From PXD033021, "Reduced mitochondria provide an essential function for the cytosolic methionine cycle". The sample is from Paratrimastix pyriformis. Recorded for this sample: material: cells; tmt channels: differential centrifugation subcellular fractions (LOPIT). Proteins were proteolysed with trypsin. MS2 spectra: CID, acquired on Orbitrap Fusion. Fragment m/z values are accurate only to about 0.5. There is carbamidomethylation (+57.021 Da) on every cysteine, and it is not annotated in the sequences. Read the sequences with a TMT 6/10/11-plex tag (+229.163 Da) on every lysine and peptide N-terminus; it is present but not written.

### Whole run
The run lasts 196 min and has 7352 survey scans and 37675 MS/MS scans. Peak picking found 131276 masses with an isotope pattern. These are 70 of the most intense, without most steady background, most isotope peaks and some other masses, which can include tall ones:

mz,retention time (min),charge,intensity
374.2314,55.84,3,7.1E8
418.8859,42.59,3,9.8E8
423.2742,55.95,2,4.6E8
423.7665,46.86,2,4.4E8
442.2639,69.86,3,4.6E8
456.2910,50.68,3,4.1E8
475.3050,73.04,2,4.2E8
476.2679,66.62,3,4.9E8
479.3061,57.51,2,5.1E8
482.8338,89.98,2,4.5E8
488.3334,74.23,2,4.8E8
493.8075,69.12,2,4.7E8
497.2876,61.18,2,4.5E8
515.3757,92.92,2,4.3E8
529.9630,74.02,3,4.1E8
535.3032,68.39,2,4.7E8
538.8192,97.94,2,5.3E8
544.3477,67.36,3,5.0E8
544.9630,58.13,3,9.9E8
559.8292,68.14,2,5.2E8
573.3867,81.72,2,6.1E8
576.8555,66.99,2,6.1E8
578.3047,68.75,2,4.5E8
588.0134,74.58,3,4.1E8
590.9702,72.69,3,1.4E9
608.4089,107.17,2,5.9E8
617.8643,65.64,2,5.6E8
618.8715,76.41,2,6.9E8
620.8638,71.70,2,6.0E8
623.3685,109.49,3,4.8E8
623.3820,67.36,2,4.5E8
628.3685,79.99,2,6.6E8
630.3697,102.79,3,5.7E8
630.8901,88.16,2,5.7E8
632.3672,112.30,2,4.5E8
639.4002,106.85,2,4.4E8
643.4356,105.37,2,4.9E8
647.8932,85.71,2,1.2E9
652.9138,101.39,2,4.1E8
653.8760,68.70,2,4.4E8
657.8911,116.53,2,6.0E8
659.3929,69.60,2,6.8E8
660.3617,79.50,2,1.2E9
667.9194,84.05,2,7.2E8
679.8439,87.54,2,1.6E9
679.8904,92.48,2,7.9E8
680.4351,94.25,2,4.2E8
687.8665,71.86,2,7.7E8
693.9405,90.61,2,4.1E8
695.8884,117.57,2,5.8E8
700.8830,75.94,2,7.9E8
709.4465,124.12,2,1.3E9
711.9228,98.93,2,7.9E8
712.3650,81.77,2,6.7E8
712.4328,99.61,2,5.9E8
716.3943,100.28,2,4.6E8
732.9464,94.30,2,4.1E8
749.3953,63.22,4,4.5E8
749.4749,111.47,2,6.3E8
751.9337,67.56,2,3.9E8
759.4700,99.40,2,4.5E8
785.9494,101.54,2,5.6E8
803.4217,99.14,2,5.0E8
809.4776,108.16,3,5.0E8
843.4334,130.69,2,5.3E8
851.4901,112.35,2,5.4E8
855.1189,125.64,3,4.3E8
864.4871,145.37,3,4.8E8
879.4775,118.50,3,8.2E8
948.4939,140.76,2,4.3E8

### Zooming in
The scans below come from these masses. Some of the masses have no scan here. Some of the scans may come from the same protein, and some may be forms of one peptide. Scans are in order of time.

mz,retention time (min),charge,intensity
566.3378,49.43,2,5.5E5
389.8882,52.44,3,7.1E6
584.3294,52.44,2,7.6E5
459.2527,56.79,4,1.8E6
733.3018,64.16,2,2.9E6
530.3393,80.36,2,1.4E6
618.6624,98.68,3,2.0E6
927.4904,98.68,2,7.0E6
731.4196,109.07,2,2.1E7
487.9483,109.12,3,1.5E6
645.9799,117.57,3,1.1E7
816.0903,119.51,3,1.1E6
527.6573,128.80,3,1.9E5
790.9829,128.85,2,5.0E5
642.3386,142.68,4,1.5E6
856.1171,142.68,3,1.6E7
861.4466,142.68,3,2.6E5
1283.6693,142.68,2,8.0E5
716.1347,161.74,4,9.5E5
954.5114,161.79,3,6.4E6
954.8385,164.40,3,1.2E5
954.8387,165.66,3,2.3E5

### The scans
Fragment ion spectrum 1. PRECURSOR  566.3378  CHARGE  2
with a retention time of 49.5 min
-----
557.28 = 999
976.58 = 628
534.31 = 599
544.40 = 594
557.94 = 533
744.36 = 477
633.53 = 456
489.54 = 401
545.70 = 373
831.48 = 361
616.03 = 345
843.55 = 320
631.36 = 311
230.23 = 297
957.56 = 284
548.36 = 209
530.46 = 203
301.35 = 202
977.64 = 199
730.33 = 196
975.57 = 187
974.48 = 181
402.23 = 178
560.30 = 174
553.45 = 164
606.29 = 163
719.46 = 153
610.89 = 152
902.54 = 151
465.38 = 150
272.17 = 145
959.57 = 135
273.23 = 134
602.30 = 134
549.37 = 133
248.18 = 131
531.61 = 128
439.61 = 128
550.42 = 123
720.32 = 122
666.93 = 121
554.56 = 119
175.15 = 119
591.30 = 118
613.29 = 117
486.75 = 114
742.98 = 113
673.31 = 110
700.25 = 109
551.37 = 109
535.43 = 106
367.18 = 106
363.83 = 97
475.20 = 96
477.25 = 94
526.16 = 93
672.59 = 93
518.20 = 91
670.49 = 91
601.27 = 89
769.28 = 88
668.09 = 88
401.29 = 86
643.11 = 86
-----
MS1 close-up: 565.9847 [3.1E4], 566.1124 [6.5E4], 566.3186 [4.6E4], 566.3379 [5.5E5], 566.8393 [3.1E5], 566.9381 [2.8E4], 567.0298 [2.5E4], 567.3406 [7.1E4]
Best candidate: ATGATIVNR, probability 0.99
Source protein: T-complex protein 1 subunit gamma (PAPYR_254, A0ABQ8UV95)
Fragment ions: 175.15 is y1+, 272.17 is y2-NH3+, 301.35 is b1+, 402.23 is b2+, 530.46 is b4+, 557.28 is prec-H2O++, 602.30 is y5+, 613.29 is b5-H2O+, 631.36 is b5+, 673.31 is y6+, 730.33 is y7+, 744.36 is b6+, 831.48 is y8+, 843.55 is b7+, 957.56 is b8+

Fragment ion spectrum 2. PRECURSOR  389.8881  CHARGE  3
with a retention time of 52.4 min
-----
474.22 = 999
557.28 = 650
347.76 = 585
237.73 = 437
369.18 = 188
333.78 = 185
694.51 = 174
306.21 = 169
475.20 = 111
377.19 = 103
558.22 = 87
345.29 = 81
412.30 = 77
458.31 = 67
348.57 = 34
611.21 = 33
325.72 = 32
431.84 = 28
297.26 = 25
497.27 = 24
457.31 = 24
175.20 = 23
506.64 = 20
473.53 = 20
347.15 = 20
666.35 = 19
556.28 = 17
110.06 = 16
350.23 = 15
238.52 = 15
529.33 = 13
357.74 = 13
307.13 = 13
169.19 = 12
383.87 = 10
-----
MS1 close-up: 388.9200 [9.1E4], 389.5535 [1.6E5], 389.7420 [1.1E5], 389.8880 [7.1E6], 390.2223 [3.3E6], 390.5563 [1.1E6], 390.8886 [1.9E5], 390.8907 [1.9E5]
Best candidate: DIVHPAMR, probability 0.99
Source protein: T-complex protein 1 subunit gamma (PAPYR_254, A0ABQ8UV95)
Fragment ions: 175.20 is y1+, 237.73 is y4++ or y6+++, 297.26 is y5-H2O++, 306.21 is y2+, 345.29 is b1+, 347.76 is b4++, 377.19 is y3+, 412.30 is y7++, 431.84 is b6++, 457.31 is y4-NH3+, 458.31 is b2+, 474.22 is y4+, 475.20 is y4+ M+1, 497.27 is b7++, 557.28 is b3+, 558.22 is b3+ M+1, 611.21 is y5+, 694.51 is b4+

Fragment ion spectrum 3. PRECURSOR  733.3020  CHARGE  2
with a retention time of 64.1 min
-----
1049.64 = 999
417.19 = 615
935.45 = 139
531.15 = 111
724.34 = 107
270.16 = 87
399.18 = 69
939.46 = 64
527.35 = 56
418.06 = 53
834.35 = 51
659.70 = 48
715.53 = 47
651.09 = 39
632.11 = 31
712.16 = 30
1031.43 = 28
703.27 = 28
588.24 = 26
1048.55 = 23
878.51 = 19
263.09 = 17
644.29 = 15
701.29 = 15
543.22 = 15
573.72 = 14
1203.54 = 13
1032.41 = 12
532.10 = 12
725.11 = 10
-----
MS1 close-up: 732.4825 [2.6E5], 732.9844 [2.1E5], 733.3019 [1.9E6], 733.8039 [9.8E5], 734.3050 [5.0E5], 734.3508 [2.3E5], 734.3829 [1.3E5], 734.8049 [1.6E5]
Best candidate: NDEDMTNPGDE, probability 0.99
Source protein: T-complex protein 1 subunit gamma (PAPYR_254, A0ABQ8UV95)
Fragment ions: 263.09 is y2+, 399.18 is y4-H2O+, 417.19 is y4+, 418.06 is y4+ M+1, 531.15 is y5+, 532.10 is y5+ M+1, 588.24 is b3+, 632.11 is y6+, 703.27 is b4+, 724.34 is prec-H2O++, 834.35 is b5+, 935.45 is b6+, 1031.43 is b7-H2O+, 1049.64 is b7+, 1203.54 is b9+

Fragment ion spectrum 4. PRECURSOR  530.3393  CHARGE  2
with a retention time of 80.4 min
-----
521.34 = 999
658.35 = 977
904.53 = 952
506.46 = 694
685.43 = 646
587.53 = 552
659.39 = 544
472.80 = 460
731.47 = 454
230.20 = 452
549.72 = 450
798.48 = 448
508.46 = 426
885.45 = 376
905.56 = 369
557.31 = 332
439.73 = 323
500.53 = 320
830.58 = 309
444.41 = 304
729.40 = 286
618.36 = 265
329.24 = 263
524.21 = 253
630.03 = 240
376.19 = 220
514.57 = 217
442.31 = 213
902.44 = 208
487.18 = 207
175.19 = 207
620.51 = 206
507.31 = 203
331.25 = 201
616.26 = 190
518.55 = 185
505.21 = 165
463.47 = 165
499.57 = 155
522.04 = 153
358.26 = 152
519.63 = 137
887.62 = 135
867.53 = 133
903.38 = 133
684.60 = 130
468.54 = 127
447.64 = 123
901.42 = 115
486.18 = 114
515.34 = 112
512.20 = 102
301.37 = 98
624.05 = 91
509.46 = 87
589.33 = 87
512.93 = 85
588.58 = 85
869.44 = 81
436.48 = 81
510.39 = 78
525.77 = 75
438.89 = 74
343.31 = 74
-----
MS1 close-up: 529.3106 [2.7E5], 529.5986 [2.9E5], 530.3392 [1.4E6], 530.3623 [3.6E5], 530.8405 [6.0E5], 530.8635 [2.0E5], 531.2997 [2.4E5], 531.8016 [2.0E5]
Best candidate: TIIQLSR, probability 0.98
Source protein: T-complex protein 1 subunit gamma (PAPYR_254, A0ABQ8UV95)
Fragment ions: 175.19 is y1+, 331.25 is b1+, 486.18 is y4-NH3+, 521.34 is prec-H2O++, 557.31 is b3+, 616.26 is y5+, 685.43 is b4+, 729.40 is y6+, 798.48 is b5+, 867.53 is b6-H2O+, 885.45 is b6+

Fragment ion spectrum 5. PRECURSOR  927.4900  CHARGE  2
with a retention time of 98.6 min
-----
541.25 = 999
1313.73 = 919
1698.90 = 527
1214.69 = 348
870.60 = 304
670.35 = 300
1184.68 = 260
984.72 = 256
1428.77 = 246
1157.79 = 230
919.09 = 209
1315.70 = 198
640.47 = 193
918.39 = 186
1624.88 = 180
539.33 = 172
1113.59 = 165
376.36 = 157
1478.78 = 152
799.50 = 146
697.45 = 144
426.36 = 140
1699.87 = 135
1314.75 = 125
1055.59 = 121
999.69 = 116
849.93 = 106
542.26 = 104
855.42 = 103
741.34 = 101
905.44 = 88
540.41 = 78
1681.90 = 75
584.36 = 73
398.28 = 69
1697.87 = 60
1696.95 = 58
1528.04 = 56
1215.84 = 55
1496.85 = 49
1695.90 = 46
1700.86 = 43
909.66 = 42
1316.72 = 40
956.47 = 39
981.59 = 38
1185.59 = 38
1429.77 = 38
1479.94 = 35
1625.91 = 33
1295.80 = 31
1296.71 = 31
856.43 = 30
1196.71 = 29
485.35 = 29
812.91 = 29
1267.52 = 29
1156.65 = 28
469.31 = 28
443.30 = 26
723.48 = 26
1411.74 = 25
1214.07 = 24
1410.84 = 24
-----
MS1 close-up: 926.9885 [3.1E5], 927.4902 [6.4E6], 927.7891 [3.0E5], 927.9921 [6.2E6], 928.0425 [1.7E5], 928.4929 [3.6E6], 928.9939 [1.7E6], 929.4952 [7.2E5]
Best candidate: PVDVTNEAEMYK, probability 0.99
Source protein: T-complex protein 1 subunit gamma (PAPYR_254, A0ABQ8UV95)
Fragment ions: 376.36 is y1+, 398.28 is a2+, 426.36 is b2+, 539.33 is y2+, 540.41 is y2+ M+1, 541.25 is b3+, 542.26 is b3+ M+1, 640.47 is b4+, 670.35 is y3+, 723.48 is b5-H2O+, 741.34 is b5+, 799.50 is y4+, 855.42 is b6+, 856.43 is b6+ M+1, 870.60 is y5+, 918.39 is prec-H2O++, 981.59 is y6-H2O+, 984.72 is b7+, 999.69 is y6+, 1055.59 is b8+, 1113.59 is y7+, 1156.65 is a9+, 1184.68 is b9+, 1185.59 is b9+ M+1, 1196.71 is y8-H2O+, 1214.69 is y8+, 1215.84 is y8+ M+1, 1295.80 is y9-H2O+, 1313.73 is y9+, 1314.75 is y9+ M+1, 1315.70 is b10+, 1316.72 is b10+ M+1, 1410.84 is y10-H2O+, 1411.74 is y10-NH3+, 1428.77 is y10+, 1429.77 is y10+ M+1, 1478.78 is b11+, 1479.94 is b11+ M+1

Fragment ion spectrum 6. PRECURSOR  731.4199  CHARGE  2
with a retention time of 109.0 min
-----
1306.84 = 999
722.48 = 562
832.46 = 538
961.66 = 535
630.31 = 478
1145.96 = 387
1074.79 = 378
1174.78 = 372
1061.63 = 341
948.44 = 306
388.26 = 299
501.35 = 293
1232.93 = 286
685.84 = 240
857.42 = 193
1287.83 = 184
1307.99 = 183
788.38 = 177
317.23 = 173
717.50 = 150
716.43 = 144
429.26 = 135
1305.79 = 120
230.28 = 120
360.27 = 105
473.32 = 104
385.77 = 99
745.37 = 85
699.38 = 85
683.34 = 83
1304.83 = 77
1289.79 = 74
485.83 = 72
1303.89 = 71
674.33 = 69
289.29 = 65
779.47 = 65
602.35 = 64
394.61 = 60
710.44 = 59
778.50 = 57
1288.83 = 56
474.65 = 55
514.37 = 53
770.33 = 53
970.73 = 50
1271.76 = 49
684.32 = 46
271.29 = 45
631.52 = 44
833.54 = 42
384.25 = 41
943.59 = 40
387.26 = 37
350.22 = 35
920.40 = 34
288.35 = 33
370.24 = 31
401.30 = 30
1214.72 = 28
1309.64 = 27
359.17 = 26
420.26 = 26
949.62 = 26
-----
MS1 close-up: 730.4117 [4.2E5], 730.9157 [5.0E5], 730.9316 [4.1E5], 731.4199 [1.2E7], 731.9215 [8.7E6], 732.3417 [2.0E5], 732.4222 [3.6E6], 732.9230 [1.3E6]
Best candidate: SAIESACLLLR, probability 0.99
Source protein: T-complex protein 1 subunit gamma (PAPYR_254, A0ABQ8UV95)
Fragment ions: 271.29 is y2-NH3+, 288.35 is y2+, 289.29 is a1+, 317.23 is b1+, 360.27 is a2+, 370.24 is b2-H2O+, 384.25 is y3-NH3+, 388.26 is b2+, 401.30 is y3+, 473.32 is a3+, 501.35 is b3+, 514.37 is y4+, 602.35 is a4+, 630.31 is b4+, 674.33 is y5+, 699.38 is b5-H2O+, 717.50 is b5+, 722.48 is prec-H2O++, 745.37 is y6+, 770.33 is b6-H2O+, 788.38 is b6+, 832.46 is y7+, 833.54 is y7+ M+1, 943.59 is y8-H2O+, 948.44 is b7+, 949.62 is b7+ M+1, 961.66 is y8+, 1061.63 is b8+, 1074.79 is y9+, 1145.96 is y10+, 1174.78 is b9+, 1287.83 is b10+, 1288.83 is b10+ M+1

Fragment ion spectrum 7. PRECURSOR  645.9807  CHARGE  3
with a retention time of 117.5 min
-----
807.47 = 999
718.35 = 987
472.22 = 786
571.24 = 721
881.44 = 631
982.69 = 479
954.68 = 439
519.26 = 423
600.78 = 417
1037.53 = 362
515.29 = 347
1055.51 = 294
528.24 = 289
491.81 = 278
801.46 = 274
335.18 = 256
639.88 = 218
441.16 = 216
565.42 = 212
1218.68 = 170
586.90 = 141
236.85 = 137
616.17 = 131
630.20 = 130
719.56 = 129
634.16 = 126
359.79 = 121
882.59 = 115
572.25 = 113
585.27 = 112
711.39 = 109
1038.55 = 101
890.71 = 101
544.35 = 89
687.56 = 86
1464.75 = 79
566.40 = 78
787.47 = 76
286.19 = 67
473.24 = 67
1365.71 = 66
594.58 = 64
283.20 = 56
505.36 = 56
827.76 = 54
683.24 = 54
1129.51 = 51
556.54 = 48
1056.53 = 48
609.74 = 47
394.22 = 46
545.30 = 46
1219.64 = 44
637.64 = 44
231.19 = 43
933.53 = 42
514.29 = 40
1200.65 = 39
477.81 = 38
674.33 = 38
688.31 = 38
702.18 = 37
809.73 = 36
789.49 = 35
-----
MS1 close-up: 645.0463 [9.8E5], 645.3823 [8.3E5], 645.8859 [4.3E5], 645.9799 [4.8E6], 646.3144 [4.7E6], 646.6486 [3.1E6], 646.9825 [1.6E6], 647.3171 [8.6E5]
Best candidate: IGDEYFTYFVHCR, probability 0.99
Source protein: T-complex protein 1 subunit gamma (PAPYR_254, A0ABQ8UV95)
Fragment ions: 236.85 is y3++, 286.19 is y4++, 335.18 is y2+, 359.79 is y5++, 441.16 is y6++, 472.22 is y3+, 473.24 is y3+ M+1, 477.81 is b6++, 491.81 is y7++, 515.29 is b3+, 519.26 is b7-H2O++, 528.24 is b7++, 565.42 is y8++, 571.24 is y4+, 572.25 is y4+ M+1, 600.78 is b8-H2O++, 609.74 is b8++, 674.33 is b9-H2O++, 711.39 is y10++, 718.35 is y5+, 789.49 is b5-H2O+, 801.46 is b11++, 807.47 is b5+, 881.44 is y6+ or b12++, 954.68 is b6+, 1037.53 is b7-H2O+, 1038.55 is b7-H2O+ M+1, 1055.51 is b7+, 1056.53 is b7+ M+1, 1129.51 is y8+, 1200.65 is b8-H2O+, 1218.68 is b8+, 1219.64 is b8+ M+1, 1365.71 is b9+, 1464.75 is b10+

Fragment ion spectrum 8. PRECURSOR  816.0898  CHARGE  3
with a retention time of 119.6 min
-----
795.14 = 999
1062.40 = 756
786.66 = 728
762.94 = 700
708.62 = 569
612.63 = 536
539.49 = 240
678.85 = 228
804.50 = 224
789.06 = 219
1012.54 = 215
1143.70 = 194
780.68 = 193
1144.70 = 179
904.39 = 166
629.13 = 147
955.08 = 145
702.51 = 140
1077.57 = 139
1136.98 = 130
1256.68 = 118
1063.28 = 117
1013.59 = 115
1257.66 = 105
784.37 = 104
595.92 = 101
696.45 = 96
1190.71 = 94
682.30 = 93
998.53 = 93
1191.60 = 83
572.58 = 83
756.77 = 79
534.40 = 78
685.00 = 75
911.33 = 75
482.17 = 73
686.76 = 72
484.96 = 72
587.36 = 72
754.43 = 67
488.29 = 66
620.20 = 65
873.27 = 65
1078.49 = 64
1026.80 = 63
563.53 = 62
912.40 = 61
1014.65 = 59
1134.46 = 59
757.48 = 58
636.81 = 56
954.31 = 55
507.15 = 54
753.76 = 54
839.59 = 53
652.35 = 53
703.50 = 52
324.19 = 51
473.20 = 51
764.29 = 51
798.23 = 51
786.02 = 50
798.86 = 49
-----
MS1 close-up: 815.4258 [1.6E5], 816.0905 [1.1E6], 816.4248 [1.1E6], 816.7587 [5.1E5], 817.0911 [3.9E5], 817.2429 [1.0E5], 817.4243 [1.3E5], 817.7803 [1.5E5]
Best candidate: MLIDNM[Oxidation]GGILMTNDGHSILR, probability 0.98
Source protein: T-complex protein 1 subunit gamma (PAPYR_254, A0ABQ8UV95)
Fragment ions: 488.29 is y4+, 539.49 is b8++, 572.58 is y10++, 587.36 is b3+, 595.92 is b9++, 629.13 is y11++, 682.30 is y6+, 696.45 is y19+++, 702.51 is b4+, 703.50 is b4+ M+1, 1012.54 is y9+, 1013.59 is y9+ M+1, 1077.57 is b8+, 1078.49 is b8+ M+1, 1136.98 is b19++, 1143.70 is y10+, 1190.71 is b9+, 1191.60 is b9+ M+1, 1256.68 is y11+, 1257.66 is y11+ M+1

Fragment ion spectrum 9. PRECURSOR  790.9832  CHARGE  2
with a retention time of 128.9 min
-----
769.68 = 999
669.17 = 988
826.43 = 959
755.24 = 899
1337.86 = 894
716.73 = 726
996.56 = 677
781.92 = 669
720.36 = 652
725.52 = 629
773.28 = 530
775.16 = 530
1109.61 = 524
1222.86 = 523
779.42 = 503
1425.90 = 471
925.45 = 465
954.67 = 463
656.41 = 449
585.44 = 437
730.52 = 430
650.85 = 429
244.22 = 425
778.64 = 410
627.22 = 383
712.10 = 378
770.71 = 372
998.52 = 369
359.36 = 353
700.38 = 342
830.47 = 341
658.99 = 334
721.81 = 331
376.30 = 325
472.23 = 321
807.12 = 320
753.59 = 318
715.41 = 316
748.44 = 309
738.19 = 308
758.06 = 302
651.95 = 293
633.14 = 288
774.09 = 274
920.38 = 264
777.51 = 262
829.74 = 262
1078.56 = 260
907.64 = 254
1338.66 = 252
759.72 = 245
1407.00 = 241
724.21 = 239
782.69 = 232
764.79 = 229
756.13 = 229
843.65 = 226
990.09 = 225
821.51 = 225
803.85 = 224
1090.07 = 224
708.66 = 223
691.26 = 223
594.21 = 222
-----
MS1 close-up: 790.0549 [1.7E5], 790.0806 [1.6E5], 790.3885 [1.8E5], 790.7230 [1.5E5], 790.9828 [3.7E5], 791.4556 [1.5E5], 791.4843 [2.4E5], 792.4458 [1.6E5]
Best candidate: EILAVAQPLLER, probability 0.99
Source protein: T-complex protein 1 subunit gamma (PAPYR_254, A0ABQ8UV95)
Fragment ions: 359.36 is b1+, 472.23 is b2+, 585.44 is b3+, 627.22 is y5+, 656.41 is b4+, 755.24 is y6+, 756.13 is y6+ M+1, 781.92 is prec-H2O++, 826.43 is y7+, 907.64 is y8-H2O+, 925.45 is y8+, 954.67 is b7+, 996.56 is y9+, 1109.61 is y10+, 1222.86 is y11+, 1407.00 is b11+

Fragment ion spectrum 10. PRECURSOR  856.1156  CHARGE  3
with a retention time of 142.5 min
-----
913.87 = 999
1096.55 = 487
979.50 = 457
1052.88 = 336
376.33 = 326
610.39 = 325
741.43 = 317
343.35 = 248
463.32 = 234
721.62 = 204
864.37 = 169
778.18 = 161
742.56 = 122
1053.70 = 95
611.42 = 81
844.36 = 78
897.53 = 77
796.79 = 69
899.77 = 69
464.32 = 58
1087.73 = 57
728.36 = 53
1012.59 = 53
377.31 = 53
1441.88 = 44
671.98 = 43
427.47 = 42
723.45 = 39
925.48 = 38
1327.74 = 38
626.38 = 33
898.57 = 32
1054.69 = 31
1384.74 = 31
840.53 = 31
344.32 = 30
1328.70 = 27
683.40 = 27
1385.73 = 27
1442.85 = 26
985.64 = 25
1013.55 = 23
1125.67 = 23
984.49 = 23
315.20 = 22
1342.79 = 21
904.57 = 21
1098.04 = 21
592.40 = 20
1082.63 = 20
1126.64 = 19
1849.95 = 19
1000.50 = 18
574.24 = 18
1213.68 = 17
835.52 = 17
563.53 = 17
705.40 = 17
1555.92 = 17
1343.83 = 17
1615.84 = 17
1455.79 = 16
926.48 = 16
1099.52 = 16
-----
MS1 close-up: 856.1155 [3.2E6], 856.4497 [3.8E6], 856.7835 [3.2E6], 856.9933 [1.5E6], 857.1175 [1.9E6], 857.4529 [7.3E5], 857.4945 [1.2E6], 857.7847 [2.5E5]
Best candidate: IPGGEIEQCEVLDGVMFSK, probability 0.99
Source protein: T-complex protein 1 subunit gamma (PAPYR_254, A0ABQ8UV95)
Fragment ions: 343.35 is b1+, 376.33 is y1+, 377.31 is y1+ M+1, 463.32 is y2+, 464.32 is y2+ M+1, 592.40 is y3-H2O+, 610.39 is y3+, 611.42 is y3+ M+1, 671.98 is b10++, 683.40 is b5+, 721.62 is b11++, 723.45 is y4-H2O+, 741.43 is y4+, 742.56 is y4+ M+1, 778.18 is b12++, 840.53 is y5+, 864.37 is b14++, 897.53 is y6+, 898.57 is y6+ M+1, 904.57 is b15-H2O++, 913.87 is b15++, 925.48 is b7+, 926.48 is b7+ M+1, 1012.59 is y7+, 1013.55 is y7+ M+1, 1052.88 is b17++, 1125.67 is y8+, 1126.64 is y8+ M+1, 1213.68 is b9+, 1342.79 is b10+, 1343.83 is b10+ M+1, 1441.88 is b11+, 1442.85 is b11+ M+1

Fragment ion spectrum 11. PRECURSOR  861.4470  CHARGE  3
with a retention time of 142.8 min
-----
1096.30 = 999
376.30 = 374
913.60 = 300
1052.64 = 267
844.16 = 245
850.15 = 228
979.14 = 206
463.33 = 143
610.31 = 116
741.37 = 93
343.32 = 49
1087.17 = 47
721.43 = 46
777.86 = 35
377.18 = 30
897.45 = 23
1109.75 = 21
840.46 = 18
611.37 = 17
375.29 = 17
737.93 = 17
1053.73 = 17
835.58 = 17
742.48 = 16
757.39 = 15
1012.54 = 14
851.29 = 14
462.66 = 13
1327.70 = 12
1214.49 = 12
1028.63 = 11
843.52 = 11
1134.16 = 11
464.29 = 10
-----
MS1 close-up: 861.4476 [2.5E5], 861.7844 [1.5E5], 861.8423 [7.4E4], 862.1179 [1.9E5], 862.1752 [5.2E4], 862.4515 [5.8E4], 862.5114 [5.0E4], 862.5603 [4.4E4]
Relative to scan 10, the neutral mass is about 15.99 Da heavier. Shared peaks include that scan's b1+, b11++, b12++, y1+, y2+ and y3+. Shifted by that mass: scan 10's y4+ to 757.39.
Best candidate: IPGGEIEQCEVLDGVM[Oxidation]FSK, probability 0.90
Source protein: T-complex protein 1 subunit gamma (PAPYR_254, A0ABQ8UV95)
Fragment ions: 343.32 is b1+, 376.30 is y1+, 377.18 is y1+ M+1, 463.33 is y2+, 464.29 is y2+ M+1, 610.31 is y3+, 611.37 is y3+ M+1, 721.43 is b11++, 757.39 is y4+, 777.86 is b12++, 897.45 is a7+, 913.60 is y6+ or b15++

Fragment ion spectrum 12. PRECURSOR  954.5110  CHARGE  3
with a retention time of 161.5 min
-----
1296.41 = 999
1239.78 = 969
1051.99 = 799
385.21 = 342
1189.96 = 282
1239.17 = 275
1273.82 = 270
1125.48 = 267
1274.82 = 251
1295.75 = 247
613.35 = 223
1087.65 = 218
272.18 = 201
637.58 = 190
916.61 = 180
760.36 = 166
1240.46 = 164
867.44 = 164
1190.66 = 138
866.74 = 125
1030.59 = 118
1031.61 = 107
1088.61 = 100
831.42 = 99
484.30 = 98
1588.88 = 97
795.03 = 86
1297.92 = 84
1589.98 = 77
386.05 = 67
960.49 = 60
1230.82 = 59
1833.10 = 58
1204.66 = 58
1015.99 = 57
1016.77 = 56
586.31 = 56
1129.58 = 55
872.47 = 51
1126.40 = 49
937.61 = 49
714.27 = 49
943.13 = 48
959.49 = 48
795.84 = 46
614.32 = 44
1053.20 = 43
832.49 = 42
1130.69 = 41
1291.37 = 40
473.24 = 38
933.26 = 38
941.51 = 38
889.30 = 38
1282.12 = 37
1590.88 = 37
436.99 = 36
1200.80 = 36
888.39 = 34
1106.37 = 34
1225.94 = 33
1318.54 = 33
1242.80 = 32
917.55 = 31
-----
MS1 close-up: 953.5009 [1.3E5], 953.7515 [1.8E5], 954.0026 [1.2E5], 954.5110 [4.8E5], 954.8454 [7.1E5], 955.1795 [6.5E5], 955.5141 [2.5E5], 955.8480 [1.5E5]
Best candidate: AATIQGTSQWPYQAVAQAFEVIPR, probability 0.99
Source protein: T-complex protein 1 subunit gamma (PAPYR_254, A0ABQ8UV95)
Fragment ions: 272.18 is y2+, 385.21 is y3+, 386.05 is y3+ M+1, 473.24 is b3+, 484.30 is y4+, 586.31 is b4+, 613.35 is y5+, 614.32 is y5+ M+1, 637.58 is b10++, 760.36 is y6+, 795.03 is y14++, 831.42 is y7+, 832.49 is y7+ M+1, 867.44 is b14++, 872.47 is b7+, 916.61 is b15++, 1015.99 is b17++, 1030.59 is y9+, 1051.99 is b18++, 1087.65 is b9+, 1088.61 is b9+ M+1, 1125.48 is b19++, 1129.58 is y10+, 1130.69 is y10+ M+1, 1189.96 is b20++, 1200.80 is y11+, 1239.17 is b21++, 1273.82 is b10+, 1274.82 is b10+ M+1, 1295.75 is b22++, 1588.88 is y14+, 1589.98 is y14+ M+1

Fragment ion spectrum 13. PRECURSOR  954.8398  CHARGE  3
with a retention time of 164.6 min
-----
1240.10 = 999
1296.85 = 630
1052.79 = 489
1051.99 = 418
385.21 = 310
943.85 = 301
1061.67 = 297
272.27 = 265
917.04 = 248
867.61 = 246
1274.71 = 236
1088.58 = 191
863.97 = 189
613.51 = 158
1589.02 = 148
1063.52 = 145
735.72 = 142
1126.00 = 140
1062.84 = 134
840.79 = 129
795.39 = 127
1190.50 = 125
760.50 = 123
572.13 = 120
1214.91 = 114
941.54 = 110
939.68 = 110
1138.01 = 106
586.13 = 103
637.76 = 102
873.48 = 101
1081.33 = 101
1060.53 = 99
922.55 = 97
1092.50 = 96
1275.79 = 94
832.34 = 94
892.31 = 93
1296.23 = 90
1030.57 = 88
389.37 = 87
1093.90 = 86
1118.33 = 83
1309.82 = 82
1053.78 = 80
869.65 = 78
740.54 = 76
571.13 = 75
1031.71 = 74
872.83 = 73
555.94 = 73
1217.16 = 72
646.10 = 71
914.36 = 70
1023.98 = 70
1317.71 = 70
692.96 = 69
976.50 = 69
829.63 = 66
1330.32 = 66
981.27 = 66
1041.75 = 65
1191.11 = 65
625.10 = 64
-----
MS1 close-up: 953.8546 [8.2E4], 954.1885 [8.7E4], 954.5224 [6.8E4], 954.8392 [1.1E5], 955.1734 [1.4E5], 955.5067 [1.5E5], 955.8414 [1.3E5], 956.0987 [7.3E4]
Compared with scan 12, this peptide measures about 0.99 Da heavier. Recurring here: scan 12's b22++, y2+, y3+, y5+, y6+, y9+, y14+ and y14++.
Best candidate: AATIQ[Deamidated]GTSQWPYQAVAQAFEVIPR, probability 0.60 / AATIQGTSQ[Deamidated]WPYQAVAQAFEVIPR, probability 0.25 / other, probability 0.15
Source protein: T-complex protein 1 subunit gamma (PAPYR_254, A0ABQ8UV95)
Fragment ions under the best match: 272.27 is y2+, 385.21 is y3+, 613.51 is y5+, 760.50 is y6+, 795.39 is y14++, 832.34 is b13++, 867.61 is b14++, 873.48 is b7+, 917.04 is b15++, 941.54 is y8-H2O+, 943.85 is b16-H2O++, 1030.57 is y9+, 1051.99 is b18++, 1088.58 is b9+, 1126.00 is b19++, 1190.50 is b20++, 1240.10 is b21++, 1274.71 is b10+, 1275.79 is b10+ M+1, 1296.23 is b22++, 1589.02 is y14+

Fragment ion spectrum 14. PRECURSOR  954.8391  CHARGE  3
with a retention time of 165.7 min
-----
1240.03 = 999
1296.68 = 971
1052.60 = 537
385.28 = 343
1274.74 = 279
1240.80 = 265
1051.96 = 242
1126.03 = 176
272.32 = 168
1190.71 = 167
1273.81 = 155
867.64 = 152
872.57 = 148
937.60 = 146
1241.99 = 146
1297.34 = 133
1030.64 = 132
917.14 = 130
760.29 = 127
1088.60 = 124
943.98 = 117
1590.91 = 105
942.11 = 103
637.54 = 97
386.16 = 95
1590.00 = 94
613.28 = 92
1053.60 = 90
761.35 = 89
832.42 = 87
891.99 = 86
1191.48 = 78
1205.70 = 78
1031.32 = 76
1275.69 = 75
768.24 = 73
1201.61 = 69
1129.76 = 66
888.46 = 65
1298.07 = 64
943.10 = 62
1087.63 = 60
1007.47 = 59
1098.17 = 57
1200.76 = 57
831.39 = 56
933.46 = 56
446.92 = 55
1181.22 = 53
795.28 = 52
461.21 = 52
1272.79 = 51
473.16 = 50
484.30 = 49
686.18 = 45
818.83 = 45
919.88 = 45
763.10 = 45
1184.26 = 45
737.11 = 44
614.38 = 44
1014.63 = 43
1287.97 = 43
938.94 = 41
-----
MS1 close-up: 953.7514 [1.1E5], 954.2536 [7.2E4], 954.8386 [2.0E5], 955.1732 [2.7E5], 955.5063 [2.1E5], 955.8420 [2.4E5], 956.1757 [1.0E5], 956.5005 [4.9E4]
Against scan 12, this peptide measures about 0.98 Da heavier. The peaks in common include that scan's y3+, y4+, y5+, y6+, y7+, y9+, y10+ and y11+.
Best candidate: AATIQGTSQWPYQ[Deamidated]AVAQAFEVIPR, probability 0.60 / AATIQGTSQ[Deamidated]WPYQAVAQAFEVIPR, probability 0.30
Source protein: T-complex protein 1 subunit gamma (PAPYR_254, A0ABQ8UV95)
Fragment ions under the best match: 272.32 is y2+, 385.28 is y3+, 386.16 is y3+ M+1, 473.16 is b3+, 484.30 is y4+, 613.28 is y5+, 614.38 is y5+ M+1, 637.54 is b10++, 760.29 is y6+, 831.39 is y7+, 832.42 is b13++, 867.64 is b14++, 872.57 is b7+, 888.46 is y15++, 917.14 is b15++, 1030.64 is y9+, 1051.96 is b18++, 1087.63 is b9+, 1126.03 is b19++, 1129.76 is y10+, 1181.22 is b20-H2O++, 1200.76 is y11+, 1240.03 is b21++, 1272.79 is y23-H2O++, 1273.81 is b10+, 1590.00 is y14+, 1590.91 is y14+ M+1

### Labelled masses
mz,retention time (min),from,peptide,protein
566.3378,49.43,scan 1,ATGATIVNR,T-complex protein 1 subunit gamma (A0ABQ8UV95)
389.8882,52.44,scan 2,DIVHPAMR,T-complex protein 1 subunit gamma (A0ABQ8UV95)
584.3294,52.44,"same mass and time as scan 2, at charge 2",DIVHPAMR,T-complex protein 1 subunit gamma (A0ABQ8UV95)
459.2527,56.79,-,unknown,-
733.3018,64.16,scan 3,NDEDMTNPGDE,T-complex protein 1 subunit gamma (A0ABQ8UV95)
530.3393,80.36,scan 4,TIIQLSR,T-complex protein 1 subunit gamma (A0ABQ8UV95)
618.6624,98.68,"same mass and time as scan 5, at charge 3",PVDVTNEAEMYK,T-complex protein 1 subunit gamma (A0ABQ8UV95)
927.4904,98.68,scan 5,PVDVTNEAEMYK,T-complex protein 1 subunit gamma (A0ABQ8UV95)
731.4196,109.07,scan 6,SAIESACLLLR,T-complex protein 1 subunit gamma (A0ABQ8UV95)
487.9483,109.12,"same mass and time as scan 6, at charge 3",SAIESACLLLR,T-complex protein 1 subunit gamma (A0ABQ8UV95)
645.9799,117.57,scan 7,IGDEYFTYFVHCR,T-complex protein 1 subunit gamma (A0ABQ8UV95)
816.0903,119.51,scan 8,MLIDNM[Oxidation]GGILMTNDGHSILR,T-complex protein 1 subunit gamma (A0ABQ8UV95)
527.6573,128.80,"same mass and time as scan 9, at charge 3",EILAVAQPLLER,T-complex protein 1 subunit gamma (A0ABQ8UV95)
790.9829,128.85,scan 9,EILAVAQPLLER,T-complex protein 1 subunit gamma (A0ABQ8UV95)
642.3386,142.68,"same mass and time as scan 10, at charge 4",IPGGEIEQCEVLDGVMFSK,T-complex protein 1 subunit gamma (A0ABQ8UV95)
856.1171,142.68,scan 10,IPGGEIEQCEVLDGVMFSK,T-complex protein 1 subunit gamma (A0ABQ8UV95)
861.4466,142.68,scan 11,IPGGEIEQCEVLDGVM[Oxidation]FSK,T-complex protein 1 subunit gamma (A0ABQ8UV95)
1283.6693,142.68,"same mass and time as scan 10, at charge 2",IPGGEIEQCEVLDGVMFSK,T-complex protein 1 subunit gamma (A0ABQ8UV95)
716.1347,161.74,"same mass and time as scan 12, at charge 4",AATIQGTSQWPYQAVAQAFEVIPR,T-complex protein 1 subunit gamma (A0ABQ8UV95)
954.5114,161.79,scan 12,AATIQGTSQWPYQAVAQAFEVIPR,T-complex protein 1 subunit gamma (A0ABQ8UV95)
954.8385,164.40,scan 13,AATIQ[Deamidated]GTSQWPYQAVAQAFEVIPR (site uncertain),T-complex protein 1 subunit gamma (A0ABQ8UV95)
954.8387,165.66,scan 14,AATIQGTSQWPYQ[Deamidated]AVAQAFEVIPR (site uncertain),T-complex protein 1 subunit gamma (A0ABQ8UV95)

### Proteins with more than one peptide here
- Scans 1, 2, 3, 4, 5, 6, 7, 8, 9, 10, 11, 12, 13 and 14: 11 peptides of T-complex protein 1 subunit gamma (PAPYR_254, A0ABQ8UV95). These scans cover residues 51-70, 81-87, 106-117, 145-156, 215-241, 337-345, 366-378, 437-460, 523-533 and 554-564 of its 564 residues.